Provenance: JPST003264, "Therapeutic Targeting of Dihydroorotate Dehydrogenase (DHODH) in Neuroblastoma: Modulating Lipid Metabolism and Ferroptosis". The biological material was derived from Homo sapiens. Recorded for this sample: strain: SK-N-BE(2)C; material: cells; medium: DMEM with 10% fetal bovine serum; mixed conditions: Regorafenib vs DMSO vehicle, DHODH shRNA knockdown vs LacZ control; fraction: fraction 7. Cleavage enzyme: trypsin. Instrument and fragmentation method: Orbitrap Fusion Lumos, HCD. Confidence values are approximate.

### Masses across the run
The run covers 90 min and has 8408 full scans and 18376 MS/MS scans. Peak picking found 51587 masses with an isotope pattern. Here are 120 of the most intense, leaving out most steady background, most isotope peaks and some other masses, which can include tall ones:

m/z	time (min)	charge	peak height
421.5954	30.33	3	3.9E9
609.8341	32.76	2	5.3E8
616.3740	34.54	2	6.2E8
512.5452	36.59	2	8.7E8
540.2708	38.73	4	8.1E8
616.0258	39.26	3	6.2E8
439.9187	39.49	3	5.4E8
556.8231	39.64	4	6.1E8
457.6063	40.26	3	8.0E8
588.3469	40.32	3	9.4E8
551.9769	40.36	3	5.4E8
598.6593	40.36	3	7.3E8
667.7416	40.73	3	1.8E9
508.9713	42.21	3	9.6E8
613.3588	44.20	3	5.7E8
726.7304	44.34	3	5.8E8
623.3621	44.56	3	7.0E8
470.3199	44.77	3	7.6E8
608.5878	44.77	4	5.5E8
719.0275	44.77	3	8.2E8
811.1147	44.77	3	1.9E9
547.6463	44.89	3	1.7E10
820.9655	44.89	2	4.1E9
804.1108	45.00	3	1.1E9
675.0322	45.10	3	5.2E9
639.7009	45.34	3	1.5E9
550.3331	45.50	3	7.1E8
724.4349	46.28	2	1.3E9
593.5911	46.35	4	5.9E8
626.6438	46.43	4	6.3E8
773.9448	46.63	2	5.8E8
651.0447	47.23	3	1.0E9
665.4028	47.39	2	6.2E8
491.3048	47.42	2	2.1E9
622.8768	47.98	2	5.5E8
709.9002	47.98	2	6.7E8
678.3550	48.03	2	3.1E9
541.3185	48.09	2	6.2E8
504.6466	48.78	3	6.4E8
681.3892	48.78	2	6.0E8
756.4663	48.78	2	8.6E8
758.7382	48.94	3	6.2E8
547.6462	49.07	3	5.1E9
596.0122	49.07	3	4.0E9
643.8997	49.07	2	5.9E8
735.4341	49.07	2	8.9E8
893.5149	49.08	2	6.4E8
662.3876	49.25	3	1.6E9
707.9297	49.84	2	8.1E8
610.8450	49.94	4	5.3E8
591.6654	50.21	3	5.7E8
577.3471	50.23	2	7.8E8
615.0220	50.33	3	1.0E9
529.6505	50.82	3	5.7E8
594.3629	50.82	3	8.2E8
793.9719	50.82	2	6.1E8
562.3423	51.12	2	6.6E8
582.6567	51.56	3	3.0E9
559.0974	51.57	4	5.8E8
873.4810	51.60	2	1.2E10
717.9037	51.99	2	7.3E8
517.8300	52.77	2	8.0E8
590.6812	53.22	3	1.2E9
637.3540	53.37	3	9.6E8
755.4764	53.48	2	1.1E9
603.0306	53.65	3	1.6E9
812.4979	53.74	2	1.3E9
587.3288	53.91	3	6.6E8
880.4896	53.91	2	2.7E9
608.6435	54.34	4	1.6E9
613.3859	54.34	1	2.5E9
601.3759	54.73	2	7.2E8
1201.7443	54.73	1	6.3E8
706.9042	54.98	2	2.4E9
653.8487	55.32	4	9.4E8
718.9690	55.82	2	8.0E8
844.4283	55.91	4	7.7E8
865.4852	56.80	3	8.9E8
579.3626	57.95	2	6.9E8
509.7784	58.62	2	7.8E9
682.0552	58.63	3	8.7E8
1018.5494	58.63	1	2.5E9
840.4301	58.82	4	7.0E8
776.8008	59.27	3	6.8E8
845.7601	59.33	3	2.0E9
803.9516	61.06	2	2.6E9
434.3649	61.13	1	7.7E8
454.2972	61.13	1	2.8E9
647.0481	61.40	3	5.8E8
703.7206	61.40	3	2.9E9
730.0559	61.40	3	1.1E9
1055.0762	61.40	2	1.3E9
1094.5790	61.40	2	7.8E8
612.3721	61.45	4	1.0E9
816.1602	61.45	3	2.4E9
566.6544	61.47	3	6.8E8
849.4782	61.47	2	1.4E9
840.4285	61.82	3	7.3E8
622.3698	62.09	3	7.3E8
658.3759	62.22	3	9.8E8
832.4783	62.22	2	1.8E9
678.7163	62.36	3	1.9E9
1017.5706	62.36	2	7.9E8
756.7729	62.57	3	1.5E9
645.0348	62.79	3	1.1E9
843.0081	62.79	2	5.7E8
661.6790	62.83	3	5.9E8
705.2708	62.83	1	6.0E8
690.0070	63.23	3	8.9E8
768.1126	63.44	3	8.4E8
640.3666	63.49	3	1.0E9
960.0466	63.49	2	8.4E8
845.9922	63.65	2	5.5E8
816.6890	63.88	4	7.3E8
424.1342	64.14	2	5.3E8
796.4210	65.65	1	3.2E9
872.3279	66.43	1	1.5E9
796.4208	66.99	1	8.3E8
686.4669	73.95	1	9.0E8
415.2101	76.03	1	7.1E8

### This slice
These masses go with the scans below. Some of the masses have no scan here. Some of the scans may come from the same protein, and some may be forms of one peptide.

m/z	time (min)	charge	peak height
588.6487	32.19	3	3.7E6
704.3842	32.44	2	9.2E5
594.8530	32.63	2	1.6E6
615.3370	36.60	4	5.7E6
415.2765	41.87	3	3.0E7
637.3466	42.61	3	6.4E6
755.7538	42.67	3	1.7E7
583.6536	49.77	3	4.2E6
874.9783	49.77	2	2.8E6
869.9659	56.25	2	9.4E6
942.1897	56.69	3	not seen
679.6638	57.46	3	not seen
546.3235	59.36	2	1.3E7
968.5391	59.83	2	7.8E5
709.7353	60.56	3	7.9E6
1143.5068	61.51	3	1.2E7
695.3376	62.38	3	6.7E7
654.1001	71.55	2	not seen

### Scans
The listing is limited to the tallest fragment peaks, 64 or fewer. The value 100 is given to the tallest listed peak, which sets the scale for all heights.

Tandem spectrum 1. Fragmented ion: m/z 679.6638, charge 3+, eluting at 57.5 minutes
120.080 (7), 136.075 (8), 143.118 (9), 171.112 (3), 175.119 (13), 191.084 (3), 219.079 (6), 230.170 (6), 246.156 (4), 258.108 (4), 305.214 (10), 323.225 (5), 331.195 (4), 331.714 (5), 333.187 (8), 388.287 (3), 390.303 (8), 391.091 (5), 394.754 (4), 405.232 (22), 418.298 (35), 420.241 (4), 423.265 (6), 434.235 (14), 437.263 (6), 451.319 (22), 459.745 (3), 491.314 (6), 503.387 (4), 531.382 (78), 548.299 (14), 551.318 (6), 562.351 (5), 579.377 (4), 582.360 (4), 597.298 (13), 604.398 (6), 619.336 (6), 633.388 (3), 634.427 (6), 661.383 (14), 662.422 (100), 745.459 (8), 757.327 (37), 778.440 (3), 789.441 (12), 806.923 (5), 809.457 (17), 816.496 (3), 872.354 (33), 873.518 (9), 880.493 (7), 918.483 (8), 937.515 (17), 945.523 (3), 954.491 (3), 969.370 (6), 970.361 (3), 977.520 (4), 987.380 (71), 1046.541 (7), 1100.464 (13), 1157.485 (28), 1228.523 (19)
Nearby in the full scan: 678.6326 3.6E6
Proposed peptides:
  (+304.21)-LLMM(+15.99)AGIDDC(+57.02)YTSAR (prob. 99%)
Protein: Small ribosomal subunit protein uS5 (RPS2, P15880)
What each peak is: 136.08: imm(Y) | 143.12: internal-GI-28 | 171.11: internal-GI | 175.12: y1 | 191.08: internal-M(+15.99)A-28 | 219.08: internal-M(+15.99)A | 246.16: y2 | 305.21: whole tag | 333.19: y3 | 390.30: a1 | 391.09: internal-DDC(+57.02) | 418.30: b1 | 434.24: y4 | 503.39: a2 | 531.38: b2 | 597.30: y5 | 634.43: a3 | 662.42: b3 | 745.46: b4-64 | 757.33: y6 | 809.46: b4 | 816.50: b5-64 | 872.35: y7 | 873.52: b6-64 | 880.49: b5 | 937.52: b6 | 969.37: y8-18 | 970.36: y8-17 | 987.38: y8 | 1100.46: y9 | 1157.49: y10 | 1228.52: y11

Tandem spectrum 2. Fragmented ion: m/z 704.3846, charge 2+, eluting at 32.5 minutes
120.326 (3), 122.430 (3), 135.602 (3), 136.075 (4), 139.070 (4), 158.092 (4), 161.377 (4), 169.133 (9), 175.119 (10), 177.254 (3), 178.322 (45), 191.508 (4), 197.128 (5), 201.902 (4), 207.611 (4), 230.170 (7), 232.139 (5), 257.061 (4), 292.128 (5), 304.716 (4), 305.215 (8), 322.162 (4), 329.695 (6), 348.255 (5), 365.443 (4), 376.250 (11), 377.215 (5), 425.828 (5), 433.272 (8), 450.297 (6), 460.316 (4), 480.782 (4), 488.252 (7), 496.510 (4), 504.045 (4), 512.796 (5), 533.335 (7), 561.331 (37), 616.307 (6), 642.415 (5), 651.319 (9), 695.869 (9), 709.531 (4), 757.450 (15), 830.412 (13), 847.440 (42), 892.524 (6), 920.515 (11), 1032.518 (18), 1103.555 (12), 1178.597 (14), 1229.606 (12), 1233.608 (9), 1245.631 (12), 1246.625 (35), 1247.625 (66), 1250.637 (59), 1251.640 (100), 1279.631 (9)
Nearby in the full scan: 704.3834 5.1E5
Proposed peptides:
  (+304.21)-AGQPVYQQGR (prob. 99%)
Protein: [F-actin]-monooxygenase MICAL1 (MICAL1, Q8TDZ2)
What each peak is: 136.08: imm(Y) | 158.09: y1-17 | 175.12: y1 | 232.14: y2 | 305.22: whole tag | 348.26: a1 | 376.25: b1 | 433.27: b2 | 488.25: y4 | 533.34: a3 | 561.33: b3 | 616.31: internal-PVYQQ | 651.32: y5 | 695.87: precursor-17^2+ | 757.45: b5 | 830.41: y7-17 | 847.44: y7 | 892.52: a6 | 920.52: b6 | 1032.52: y9

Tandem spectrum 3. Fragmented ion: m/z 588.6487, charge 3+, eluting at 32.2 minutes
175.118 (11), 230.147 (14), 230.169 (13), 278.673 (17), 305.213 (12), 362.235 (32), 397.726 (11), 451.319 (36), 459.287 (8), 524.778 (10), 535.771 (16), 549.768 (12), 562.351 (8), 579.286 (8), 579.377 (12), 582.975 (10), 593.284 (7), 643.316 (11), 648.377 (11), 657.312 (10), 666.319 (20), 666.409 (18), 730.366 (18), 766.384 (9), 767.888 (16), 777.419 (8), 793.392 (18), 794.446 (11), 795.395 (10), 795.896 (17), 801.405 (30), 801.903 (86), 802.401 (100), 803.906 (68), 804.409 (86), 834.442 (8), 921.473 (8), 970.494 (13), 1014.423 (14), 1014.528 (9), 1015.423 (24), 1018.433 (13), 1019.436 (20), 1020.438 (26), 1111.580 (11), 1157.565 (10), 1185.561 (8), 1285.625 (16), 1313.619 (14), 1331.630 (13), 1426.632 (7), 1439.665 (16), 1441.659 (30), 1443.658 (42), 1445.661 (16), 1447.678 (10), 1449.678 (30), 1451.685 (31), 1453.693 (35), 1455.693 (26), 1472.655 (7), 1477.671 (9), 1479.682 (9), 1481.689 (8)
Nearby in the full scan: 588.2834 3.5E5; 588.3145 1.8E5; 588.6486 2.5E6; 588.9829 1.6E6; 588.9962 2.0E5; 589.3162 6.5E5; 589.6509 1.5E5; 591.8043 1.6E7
Proposed peptides:
  (+304.21)-RGFEGSC(+57.02)SQK(+304.21) (prob. 90%)
Protein: 17S U2 SnRNP complex component HTATSF1 (HTATSF1, O43719)
What each peak is: 305.21: whole tag | 397.73: b4^2+ | 451.32: y1 | 549.77: b7^2+ | 562.35: y2-17 | 579.38: y2 | 582.98: precursor-17^3+ | 593.28: b8^2+ | 643.32: y9-18^2+ | 648.38: b3-17 | 657.31: b9^2+ | 666.41: y3 | 777.42: b4-17 | 794.45: b4 | 834.44: b5-17 | 921.47: b6-17 | 970.49: y6 | 1157.57: a8 | 1185.56: b8 | 1285.63: y9-18 | 1313.62: b9

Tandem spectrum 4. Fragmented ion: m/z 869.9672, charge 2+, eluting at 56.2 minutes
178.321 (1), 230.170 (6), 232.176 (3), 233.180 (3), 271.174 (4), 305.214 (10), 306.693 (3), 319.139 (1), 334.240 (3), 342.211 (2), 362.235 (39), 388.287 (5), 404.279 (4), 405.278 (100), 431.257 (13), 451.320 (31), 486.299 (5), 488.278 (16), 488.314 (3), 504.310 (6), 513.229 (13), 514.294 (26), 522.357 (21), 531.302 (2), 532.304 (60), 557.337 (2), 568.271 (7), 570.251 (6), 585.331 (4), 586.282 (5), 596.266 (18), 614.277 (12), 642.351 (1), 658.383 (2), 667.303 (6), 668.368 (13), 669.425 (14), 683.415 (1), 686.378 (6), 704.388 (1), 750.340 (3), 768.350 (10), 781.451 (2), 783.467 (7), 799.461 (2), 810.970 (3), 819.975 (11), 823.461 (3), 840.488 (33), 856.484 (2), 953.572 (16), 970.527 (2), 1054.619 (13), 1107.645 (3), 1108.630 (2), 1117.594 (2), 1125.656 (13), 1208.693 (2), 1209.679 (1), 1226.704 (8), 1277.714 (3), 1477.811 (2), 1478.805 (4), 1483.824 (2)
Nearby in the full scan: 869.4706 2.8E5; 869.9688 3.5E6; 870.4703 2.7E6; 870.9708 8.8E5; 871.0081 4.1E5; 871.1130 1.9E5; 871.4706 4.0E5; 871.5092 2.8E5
Proposed peptides:
  (+304.21)-GC(+47.98)TATLGNFAK(+304.21) (prob. 90%)
Protein: Small ribosomal subunit protein uS5 (RPS2, P15880)
What each peak is: 305.21: whole tag | 319.14: internal-GNF | 334.24: a1 | 362.24: b1 | 451.32: y1 | 513.23: b2 | 522.36: y2 | 586.28: a3 | 596.27: b3-18 | 614.28: b3 | 667.30: b4-18 | 669.43: y3 | 768.35: b5-18 | 783.47: y4 | 823.46: y5-17 | 840.49: y5 | 953.57: y6 | 1054.62: y7 | 1107.65: y8-18 | 1108.63: y8-17 | 1125.66: y8 | 1208.69: y9-18 | 1209.68: y9-17 | 1226.70: y9

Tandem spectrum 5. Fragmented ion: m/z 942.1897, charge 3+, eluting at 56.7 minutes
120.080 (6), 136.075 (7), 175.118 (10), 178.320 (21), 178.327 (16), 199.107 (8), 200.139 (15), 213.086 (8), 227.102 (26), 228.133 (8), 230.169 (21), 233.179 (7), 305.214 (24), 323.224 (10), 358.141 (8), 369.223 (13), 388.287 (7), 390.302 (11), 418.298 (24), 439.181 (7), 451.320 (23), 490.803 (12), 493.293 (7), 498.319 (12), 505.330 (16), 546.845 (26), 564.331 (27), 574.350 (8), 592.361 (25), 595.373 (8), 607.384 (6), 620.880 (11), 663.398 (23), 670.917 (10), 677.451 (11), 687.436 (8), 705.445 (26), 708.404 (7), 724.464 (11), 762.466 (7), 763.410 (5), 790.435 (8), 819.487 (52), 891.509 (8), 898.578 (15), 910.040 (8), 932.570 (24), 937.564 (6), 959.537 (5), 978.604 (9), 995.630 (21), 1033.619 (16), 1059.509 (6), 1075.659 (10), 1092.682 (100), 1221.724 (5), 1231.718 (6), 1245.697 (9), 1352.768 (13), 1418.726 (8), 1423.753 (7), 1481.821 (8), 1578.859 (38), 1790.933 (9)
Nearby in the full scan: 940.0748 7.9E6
Proposed peptides:
  (+304.21)-LSSLNLTPDPEMEPPPK(+304.21)PPR selected as M+1 (prob. 99%)
Protein: [F-actin]-monooxygenase MICAL1 (MICAL1, Q8TDZ2)
What each peak is: 175.12: y1 | 199.11: internal-TP | 200.14: internal-LN-28 | 213.09: internal-PD | 227.10: internal-PE | 228.13: internal-LN | 305.21: whole tag | 358.14: internal-PEM | 369.22: y3 | 390.30: a1 | 418.30: b1 | 439.18: internal-PDPE | 498.32: y6^2+ | 505.33: b2 | 546.85: y7^2+ | 574.35: b3-18 | 592.36: b3 | 677.45: a4 | 687.44: b4-18 | 705.45: b4 | 724.46: internal-PPPK(+304.21) | 819.49: b5 | 898.58: y5 | 932.57: b6 | 978.60: y6-17 | 995.63: y6 | 1033.62: b7 | 1075.66: y7-17 | 1092.68: y7 | 1221.72: y8 | 1245.70: b9 | 1352.77: y9 | 1578.86: y11 | 1790.93: y13

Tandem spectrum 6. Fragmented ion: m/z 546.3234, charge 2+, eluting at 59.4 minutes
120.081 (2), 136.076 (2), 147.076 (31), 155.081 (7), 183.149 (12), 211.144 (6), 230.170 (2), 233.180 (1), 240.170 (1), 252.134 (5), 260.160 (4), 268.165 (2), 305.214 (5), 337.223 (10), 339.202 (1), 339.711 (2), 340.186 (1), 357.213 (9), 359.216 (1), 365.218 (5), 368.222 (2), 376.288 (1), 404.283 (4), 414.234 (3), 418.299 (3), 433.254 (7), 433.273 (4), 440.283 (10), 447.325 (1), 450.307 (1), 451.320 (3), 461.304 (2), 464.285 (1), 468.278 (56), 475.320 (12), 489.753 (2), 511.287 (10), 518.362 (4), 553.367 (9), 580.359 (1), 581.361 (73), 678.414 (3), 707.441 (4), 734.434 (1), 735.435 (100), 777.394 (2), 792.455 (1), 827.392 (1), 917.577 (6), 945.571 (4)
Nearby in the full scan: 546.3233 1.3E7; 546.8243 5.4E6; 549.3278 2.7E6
Proposed peptides:
  (+304.21)-YLPGPLQ (prob. 99%)
Protein: Complexin-2 (CPLX2, Q6PUV4) (or a close relative)
What each peak is: 136.08: imm(Y) | 147.08: y1 | 155.08: internal-PG | 183.15: internal-LP-28 | 211.14: internal-LP | 252.13: internal-PGP | 260.16: y2 | 268.17: internal-LPG | 305.21: whole tag | 339.20: y3-18 | 340.19: y3-17 | 357.21: y3 | 365.22: internal-LPGP | 414.23: y4 | 440.28: a1 | 468.28: b1 | 511.29: y5 | 553.37: a2 | 581.36: b2 | 678.41: b3 | 707.44: a4 | 735.44: b4 | 917.58: a6 | 945.57: b6

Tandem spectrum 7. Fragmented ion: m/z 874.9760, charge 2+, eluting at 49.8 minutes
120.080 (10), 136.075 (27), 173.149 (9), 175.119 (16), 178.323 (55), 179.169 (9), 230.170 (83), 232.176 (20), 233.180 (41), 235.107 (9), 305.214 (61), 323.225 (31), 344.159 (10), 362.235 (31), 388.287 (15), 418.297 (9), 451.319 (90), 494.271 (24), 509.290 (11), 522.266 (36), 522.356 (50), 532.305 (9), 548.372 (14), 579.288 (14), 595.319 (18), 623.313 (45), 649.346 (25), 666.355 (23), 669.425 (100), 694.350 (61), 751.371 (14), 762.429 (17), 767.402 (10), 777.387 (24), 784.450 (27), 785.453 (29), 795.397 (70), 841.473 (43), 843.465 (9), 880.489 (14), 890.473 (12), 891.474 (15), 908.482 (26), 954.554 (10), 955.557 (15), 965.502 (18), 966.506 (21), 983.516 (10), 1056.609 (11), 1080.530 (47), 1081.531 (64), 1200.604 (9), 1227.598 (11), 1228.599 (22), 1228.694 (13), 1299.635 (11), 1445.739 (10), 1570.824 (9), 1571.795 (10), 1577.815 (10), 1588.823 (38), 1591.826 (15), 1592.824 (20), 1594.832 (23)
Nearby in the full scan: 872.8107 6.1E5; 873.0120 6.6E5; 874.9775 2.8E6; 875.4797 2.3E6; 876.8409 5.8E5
Against scan 4, this peptide measures about 10.02 Da heavier. The peaks in common include scan 4's b1, y1, y2 and y3.
Proposed peptides:
  (+304.21)-GC(+57.02)TATLGN(+0.98)FAK(+304.21) (prob. 99%)
Protein: Small ribosomal subunit protein uS5 (RPS2, P15880)
What each peak is: 120.08: imm(F) | 305.21: whole tag | 362.24: b1 | 451.32: y1 | 494.27: a2 | 522.27: b2 | 522.36: y2 | 595.32: a3 | 623.31: b3 | 666.36: a4 | 669.43: y3 | 694.35: b4 | 767.40: a5 | 777.39: b5-18 | 784.45: y4 | 795.40: b5 | 841.47: y5 | 880.49: a6 | 890.47: b6-18 | 908.48: b6 | 954.55: y6 | 965.50: b7 | 966.51: b7 isotope | 1080.53: b8 | 1227.60: b9

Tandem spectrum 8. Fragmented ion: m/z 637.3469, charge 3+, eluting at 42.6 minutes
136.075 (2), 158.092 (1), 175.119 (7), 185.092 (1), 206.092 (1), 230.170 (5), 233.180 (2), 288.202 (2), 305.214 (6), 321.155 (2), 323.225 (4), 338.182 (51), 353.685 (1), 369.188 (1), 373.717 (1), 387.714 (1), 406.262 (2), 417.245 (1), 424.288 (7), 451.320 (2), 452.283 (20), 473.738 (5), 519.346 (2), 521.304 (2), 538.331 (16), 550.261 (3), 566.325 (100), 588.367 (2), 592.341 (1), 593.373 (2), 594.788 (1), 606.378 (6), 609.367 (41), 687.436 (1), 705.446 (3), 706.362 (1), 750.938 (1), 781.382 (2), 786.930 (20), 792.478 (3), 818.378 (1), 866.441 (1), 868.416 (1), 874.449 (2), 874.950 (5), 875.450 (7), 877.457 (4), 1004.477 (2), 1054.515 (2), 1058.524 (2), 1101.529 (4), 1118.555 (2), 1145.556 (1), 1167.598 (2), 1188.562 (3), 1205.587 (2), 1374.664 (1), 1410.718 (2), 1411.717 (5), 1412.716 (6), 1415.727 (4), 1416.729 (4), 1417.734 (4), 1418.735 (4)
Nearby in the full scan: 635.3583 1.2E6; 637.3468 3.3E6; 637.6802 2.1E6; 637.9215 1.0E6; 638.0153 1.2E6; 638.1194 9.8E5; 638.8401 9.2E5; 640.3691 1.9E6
Proposed peptides:
  (+304.21)-TLSVSPSVERPDYR (prob. 99%)
Protein: Methionine synthase (MTR, Q99707)
What each peak is: 136.08: imm(Y) | 158.09: y1-17 | 175.12: y1 | 305.21: whole tag | 321.16: y2-17 | 338.18: y2 | 353.69: y5^2+ | 369.19: internal-RPD | 406.26: b1 | 519.35: b2 | 550.26: y4 | 588.37: b3-18 | 594.79: y10-17^2+ | 606.38: b3 | 687.44: b4-18 | 705.45: b4 | 706.36: y5 | 786.93: b12^2+ | 792.48: b5 | 818.38: y6-17 | 1004.48: y8-17 | 1101.53: y9-17 | 1118.56: y9 | 1188.56: y10-17 | 1205.59: y10 | 1374.66: y12-17

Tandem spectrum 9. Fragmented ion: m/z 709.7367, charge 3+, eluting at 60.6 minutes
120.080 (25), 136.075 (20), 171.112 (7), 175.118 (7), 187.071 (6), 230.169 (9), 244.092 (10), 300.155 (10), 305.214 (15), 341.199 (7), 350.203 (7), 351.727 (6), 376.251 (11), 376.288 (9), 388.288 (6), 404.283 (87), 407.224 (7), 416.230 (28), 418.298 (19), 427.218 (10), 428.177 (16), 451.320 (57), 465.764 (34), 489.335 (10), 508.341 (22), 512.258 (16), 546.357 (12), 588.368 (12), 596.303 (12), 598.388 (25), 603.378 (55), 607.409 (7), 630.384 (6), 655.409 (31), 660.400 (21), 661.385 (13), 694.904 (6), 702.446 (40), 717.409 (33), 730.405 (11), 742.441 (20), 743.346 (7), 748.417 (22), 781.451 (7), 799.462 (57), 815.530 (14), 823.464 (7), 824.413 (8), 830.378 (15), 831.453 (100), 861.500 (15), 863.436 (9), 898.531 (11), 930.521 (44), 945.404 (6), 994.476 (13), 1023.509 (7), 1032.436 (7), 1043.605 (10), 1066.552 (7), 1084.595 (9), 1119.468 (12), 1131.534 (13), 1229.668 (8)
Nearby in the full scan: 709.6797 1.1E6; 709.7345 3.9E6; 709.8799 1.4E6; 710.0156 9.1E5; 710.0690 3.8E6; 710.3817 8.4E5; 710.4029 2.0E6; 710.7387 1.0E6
Proposed peptides:
  (+304.21)-VPSENVLGEVGSGFK(+304.21) (prob. 99%)
Protein: Very long-chain specific acyl-CoA dehydrogenase, mitochondrial (ACADVL, P49748)
What each peak is: 120.08: imm(F) | 171.11: internal-LG | 187.07: internal-GE | 244.09: internal-EN | 300.16: internal-LGE | 305.21: whole tag | 376.29: a1 | 404.28: b1 | 428.18: internal-PSEN | 451.32: y1 | 588.37: b3 | 598.39: y2 | 655.41: y3 | 717.41: b4 | 742.44: y4 | 781.45: y5-18 | 799.46: y5 | 831.45: b5 | 898.53: y6 | 930.52: b6 | 1043.61: b7 | 1084.60: y8 | 1229.67: b9
Likely also present: (+304.21)-AINVLLEGNPDTHSWEM(+15.99)VGK(+304.21)/4 at m/z 709.38, with 489.34: b2 | 508.34: y2 | 603.38: b3 | 607.41: y3 | 702.45: b4 | 815.53: b5

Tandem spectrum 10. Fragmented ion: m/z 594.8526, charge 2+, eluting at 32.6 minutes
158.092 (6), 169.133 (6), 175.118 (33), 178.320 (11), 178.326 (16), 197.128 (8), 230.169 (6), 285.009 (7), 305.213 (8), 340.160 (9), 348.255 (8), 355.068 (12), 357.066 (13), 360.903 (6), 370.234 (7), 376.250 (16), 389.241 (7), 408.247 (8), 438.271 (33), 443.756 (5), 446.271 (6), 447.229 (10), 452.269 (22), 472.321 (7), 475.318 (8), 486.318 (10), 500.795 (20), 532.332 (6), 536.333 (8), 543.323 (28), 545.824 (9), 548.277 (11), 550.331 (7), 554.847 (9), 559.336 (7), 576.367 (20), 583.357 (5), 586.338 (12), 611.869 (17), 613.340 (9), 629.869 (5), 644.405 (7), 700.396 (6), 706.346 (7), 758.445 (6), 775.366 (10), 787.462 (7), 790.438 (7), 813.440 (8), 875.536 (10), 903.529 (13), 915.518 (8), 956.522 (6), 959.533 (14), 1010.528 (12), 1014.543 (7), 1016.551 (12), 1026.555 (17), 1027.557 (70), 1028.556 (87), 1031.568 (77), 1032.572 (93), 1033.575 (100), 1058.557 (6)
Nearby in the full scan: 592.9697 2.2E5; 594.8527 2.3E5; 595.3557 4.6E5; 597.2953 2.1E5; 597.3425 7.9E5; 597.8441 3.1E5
Proposed peptides:
  (+304.21)-AVTPNQVR (prob. 90%)
Protein: [F-actin]-monooxygenase MICAL1 (MICAL1, Q8TDZ2)
What each peak is: 158.09: y1-17 | 175.12: y1 | 305.21: whole tag | 348.26: a1 | 376.25: b1 | 475.32: b2 | 576.37: b3 | 586.34: precursor-17^2+ | 613.34: y5 | 787.46: b5 | 915.52: b6

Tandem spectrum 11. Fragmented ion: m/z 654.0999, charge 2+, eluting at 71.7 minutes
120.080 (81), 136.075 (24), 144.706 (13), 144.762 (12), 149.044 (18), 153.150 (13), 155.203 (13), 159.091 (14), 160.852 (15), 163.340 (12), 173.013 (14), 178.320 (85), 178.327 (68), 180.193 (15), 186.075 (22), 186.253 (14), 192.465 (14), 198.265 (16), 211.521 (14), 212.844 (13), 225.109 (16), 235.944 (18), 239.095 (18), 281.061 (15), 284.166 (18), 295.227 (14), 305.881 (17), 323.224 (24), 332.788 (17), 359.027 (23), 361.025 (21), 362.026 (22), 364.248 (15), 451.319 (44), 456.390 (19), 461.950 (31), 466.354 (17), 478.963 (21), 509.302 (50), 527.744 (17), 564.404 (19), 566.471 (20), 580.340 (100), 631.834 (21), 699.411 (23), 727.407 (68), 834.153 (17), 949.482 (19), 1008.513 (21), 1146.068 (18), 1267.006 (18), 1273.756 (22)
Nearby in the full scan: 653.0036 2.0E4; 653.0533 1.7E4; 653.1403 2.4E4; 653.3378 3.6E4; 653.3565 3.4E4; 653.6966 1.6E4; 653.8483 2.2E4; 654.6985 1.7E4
Proposed peptides: unknown

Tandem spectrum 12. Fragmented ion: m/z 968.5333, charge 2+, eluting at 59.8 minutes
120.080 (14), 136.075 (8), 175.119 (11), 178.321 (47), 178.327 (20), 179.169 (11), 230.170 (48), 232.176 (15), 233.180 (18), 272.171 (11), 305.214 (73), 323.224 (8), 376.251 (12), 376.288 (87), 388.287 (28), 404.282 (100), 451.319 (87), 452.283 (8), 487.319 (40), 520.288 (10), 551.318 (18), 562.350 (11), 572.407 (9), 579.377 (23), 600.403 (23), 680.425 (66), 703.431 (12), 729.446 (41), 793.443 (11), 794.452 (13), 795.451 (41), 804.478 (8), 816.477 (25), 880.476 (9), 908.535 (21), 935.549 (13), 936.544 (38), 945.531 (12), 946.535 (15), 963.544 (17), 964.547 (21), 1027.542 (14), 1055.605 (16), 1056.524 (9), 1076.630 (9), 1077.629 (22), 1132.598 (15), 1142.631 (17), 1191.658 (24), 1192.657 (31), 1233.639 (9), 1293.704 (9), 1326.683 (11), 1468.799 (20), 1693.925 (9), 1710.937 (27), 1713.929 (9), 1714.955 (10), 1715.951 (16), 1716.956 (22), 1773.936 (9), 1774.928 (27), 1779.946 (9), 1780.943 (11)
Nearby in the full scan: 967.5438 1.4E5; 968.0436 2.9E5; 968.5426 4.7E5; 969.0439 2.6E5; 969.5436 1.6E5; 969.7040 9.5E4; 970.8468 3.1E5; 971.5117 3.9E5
Proposed peptides:
  (+304.21)-VM(+15.99)LESFIDTQK(+304.21) selected as M+1 (prob. 90%)
Protein: DNA replication licensing factor MCM2 (MCM2, P49736)
What each peak is: 120.08: imm(F) | 305.21: whole tag | 376.29: a1 | 404.28: b1 | 451.32: y1 | 487.32: b2-64 | 551.32: b2 | 562.35: y2-17 | 579.38: y2 | 600.40: b3-64 | 680.43: y3 | 729.45: b4-64 | 793.44: b4 | 794.45: b4 isotope | 795.45: y4 | 816.48: b5-64 | 880.48: b5 | 908.54: y5 | 963.54: b6-64 | 964.55: b6-64 isotope | 1027.54: b6 | 1055.61: y6 | 1076.63: b7-64 | 1077.63: b7-64 isotope | 1142.63: y7 | 1191.66: b8-64 | 1192.66: b8-64 isotope

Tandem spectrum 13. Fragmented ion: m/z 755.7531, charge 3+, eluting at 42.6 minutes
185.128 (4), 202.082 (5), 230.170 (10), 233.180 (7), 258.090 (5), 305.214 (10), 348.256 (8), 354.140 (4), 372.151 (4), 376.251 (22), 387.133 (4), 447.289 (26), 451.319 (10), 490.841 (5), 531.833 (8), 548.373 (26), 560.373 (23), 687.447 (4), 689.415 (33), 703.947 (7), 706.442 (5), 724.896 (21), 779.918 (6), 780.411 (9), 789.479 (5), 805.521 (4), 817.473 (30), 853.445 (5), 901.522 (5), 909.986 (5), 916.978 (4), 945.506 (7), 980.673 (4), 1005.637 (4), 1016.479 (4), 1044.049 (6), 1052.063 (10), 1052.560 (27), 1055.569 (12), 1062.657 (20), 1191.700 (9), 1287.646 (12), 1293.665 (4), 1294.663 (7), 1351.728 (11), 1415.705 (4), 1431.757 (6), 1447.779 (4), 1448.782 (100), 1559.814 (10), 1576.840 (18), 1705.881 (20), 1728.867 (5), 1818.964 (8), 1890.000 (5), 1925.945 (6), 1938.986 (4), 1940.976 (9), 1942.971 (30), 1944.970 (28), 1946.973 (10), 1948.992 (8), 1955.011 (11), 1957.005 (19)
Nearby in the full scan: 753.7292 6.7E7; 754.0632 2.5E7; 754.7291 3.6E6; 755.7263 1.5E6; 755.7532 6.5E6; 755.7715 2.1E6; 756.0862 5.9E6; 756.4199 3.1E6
Proposed peptides:
  (+304.21)-AALEQPC(+57.02)EGSLTRPK(+304.21) (prob. 99%)
Protein: Complexin-2 (CPLX2, Q6PUV4)
What each peak is: 185.13: internal-AL | 258.09: internal-PC(+57.02) | 305.21: whole tag | 348.26: a1 | 376.25: b1 | 387.13: internal-PC(+57.02)E | 447.29: b2 | 451.32: y1 | 531.83: y7^2+ | 548.37: y2 | 560.37: b3 | 687.45: y3-17 | 689.42: b4 | 724.90: y10^2+ | 779.92: y11-18^2+ | 780.41: y11-17^2+ | 789.48: a5 | 805.52: y4 | 817.47: b5 | 853.45: y12^2+ | 909.99: y13^2+ | 945.51: y14^2+ | 1005.64: y6 | 1062.66: y7 | 1191.70: y8 | 1351.73: y9 | 1431.76: y10-17 | 1448.78: y10 | 1559.81: y11-17 | 1576.84: y11 | 1705.88: y12 | 1818.96: y13 | 1890.00: y14

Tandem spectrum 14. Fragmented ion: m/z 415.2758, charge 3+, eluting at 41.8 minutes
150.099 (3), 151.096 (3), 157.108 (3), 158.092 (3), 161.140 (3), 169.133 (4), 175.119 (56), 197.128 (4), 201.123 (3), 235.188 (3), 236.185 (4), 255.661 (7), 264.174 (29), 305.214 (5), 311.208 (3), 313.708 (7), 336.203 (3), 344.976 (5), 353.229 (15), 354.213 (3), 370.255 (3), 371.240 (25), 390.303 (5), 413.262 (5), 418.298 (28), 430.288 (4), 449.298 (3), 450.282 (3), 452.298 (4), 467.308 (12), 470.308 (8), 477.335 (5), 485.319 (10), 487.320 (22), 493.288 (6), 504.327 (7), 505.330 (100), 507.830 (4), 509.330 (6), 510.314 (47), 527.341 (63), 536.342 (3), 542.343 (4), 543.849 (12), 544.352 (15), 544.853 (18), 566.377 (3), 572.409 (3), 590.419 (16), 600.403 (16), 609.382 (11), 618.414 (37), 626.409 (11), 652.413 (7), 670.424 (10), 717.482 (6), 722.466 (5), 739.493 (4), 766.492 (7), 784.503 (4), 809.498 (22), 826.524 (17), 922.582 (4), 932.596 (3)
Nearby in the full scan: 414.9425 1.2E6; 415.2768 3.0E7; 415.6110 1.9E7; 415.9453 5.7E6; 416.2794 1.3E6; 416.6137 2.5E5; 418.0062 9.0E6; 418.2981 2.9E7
Proposed peptides:
  (+304.21)-LSIVPVRR (prob. 99%)
Protein: Small ribosomal subunit protein uS5 (RPS2, P15880)
What each peak is: 157.11: y1-18 | 158.09: y1-17 | 169.13: internal-VP-28 | 175.12: y1 | 197.13: internal-VP | 201.12: internal-SI | 255.66: y4-17^2+ | 264.17: y4^2+ | 305.21: whole tag | 313.71: y5^2+ | 353.23: internal-PVR | 390.30: a1 | 413.26: y3-17 | 418.30: b1 | 430.29: y3 | 452.30: internal-VPVR | 477.34: a2 | 487.32: b2-18 | 505.33: b2 | 509.33: y4-18 | 510.31: y4-17 | 527.34: y4 | 590.42: a3 | 600.40: b3-18 | 609.38: y5-17 | 618.41: b3 | 626.41: y5 | 717.48: b4 | 722.47: y6-17 | 739.49: y6 | 809.50: y7-17 | 826.52: y7

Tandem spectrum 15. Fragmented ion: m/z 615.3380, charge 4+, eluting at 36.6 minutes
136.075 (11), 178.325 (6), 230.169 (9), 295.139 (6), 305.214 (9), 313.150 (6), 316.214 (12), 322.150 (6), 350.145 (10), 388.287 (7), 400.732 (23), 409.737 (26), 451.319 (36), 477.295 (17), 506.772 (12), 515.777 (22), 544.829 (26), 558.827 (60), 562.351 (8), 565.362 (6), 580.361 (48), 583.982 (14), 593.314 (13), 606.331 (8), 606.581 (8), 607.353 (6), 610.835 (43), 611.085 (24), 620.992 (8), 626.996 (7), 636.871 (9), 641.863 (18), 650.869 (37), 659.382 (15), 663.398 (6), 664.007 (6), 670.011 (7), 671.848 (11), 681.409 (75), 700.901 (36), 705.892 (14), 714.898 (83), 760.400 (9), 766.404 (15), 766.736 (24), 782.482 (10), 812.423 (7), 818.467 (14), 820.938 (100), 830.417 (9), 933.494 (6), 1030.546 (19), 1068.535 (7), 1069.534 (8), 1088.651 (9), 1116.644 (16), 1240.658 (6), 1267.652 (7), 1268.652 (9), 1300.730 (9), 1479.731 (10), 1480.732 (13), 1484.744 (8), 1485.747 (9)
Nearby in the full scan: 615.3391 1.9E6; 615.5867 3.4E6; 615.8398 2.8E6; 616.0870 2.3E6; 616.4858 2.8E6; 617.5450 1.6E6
Proposed peptides:
  (+304.21)-GIRPAPGYPSQPDHTEK(+304.21) (prob. 99%)
Protein: Methionine synthase (MTR, Q99707)
What each peak is: 136.08: imm(Y) | 295.14: internal-PSQ-18 | 305.21: whole tag | 313.15: internal-PSQ | 316.21: b3^2+ | 350.15: internal-PDH | 400.73: y4-18^2+ | 409.74: y4^2+ | 451.32: y1 | 477.30: b7^2+ | 506.77: y6-18^2+ | 515.78: y6^2+ | 558.83: b8^2+ | 562.35: y2-18 | 580.36: y2 | 593.31: b14^3+ | 607.35: b9^2+ | 610.84: precursor-18^4+ | 611.09: precursor-17^4+ | 627.00: b15^3+ | 641.86: b10-18^2+ | 650.87: b10^2+ | 663.40: y3-18 | 670.01: b16^3+ | 671.85: y9^2+ | 681.41: y3 | 705.89: b11-18^2+ | 714.90: b11^2+ | 782.48: b5-17 | 812.42: b13-17^2+ | 818.47: y4 | 820.94: b13^2+ | 830.42: y12^2+ | 933.49: y5 | 1030.55: y6 | 1088.65: a8 | 1116.64: b8 | 1300.73: b10

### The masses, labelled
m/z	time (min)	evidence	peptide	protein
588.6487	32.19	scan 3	(+304.21)-RGFEGSC(+57.02)SQK(+304.21)	HTATSF1
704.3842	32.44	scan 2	(+304.21)-AGQPVYQQGR	MICAL1
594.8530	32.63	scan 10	(+304.21)-AVTPNQVR	MICAL1
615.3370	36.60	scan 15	(+304.21)-GIRPAPGYPSQPDHTEK(+304.21)	MTR
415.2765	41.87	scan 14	(+304.21)-LSIVPVRR	RPS2
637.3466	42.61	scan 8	(+304.21)-TLSVSPSVERPDYR	MTR
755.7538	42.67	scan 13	(+304.21)-AALEQPC(+57.02)EGSLTRPK(+304.21)	CPLX2
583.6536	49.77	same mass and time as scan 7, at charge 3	(+304.21)-GC(+57.02)TATLGN(+0.98)FAK(+304.21)	RPS2
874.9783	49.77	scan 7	(+304.21)-GC(+57.02)TATLGN(+0.98)FAK(+304.21)	RPS2
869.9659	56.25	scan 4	(+304.21)-GC(+47.98)TATLGNFAK(+304.21)	RPS2
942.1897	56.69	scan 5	(+304.21)-LSSLNLTPDPEMEPPPK(+304.21)PPR selected as M+1	MICAL1
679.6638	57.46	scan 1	(+304.21)-LLMM(+15.99)AGIDDC(+57.02)YTSAR	RPS2
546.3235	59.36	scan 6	(+304.21)-YLPGPLQ	CPLX2 (or a close relative)
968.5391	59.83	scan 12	(+304.21)-VM(+15.99)LESFIDTQK(+304.21) selected as M+1	MCM2
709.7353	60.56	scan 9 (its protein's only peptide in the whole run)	(+304.21)-VPSENVLGEVGSGFK(+304.21)	ACADVL (rests on one peptide)
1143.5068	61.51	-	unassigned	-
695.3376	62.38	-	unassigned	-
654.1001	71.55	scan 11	unassigned	-

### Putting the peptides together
- Scans 1, 4, 7 and 14: 3 peptides of Small ribosomal subunit protein uS5 (RPS2, P15880). These scans cover residues 160-167 and 213-238 of its 293 residues.
- Scans 2, 5 and 10: 3 peptides of [F-actin]-monooxygenase MICAL1 (MICAL1, Q8TDZ2). These scans cover residues 71-80, 473-480 and 816-835 of its 1067 residues.
- Scans 6 and 13: 2 peptides of Complexin-2 (CPLX2, Q6PUV4). These scans cover residues 84-98 and 123-129 of its 134 residues. 1 of the peptides could also come from a close relative.
- Scans 8 and 15: 2 peptides of Methionine synthase (MTR, Q99707). These scans cover residues 152-165 and 1170-1186 of its 1265 residues.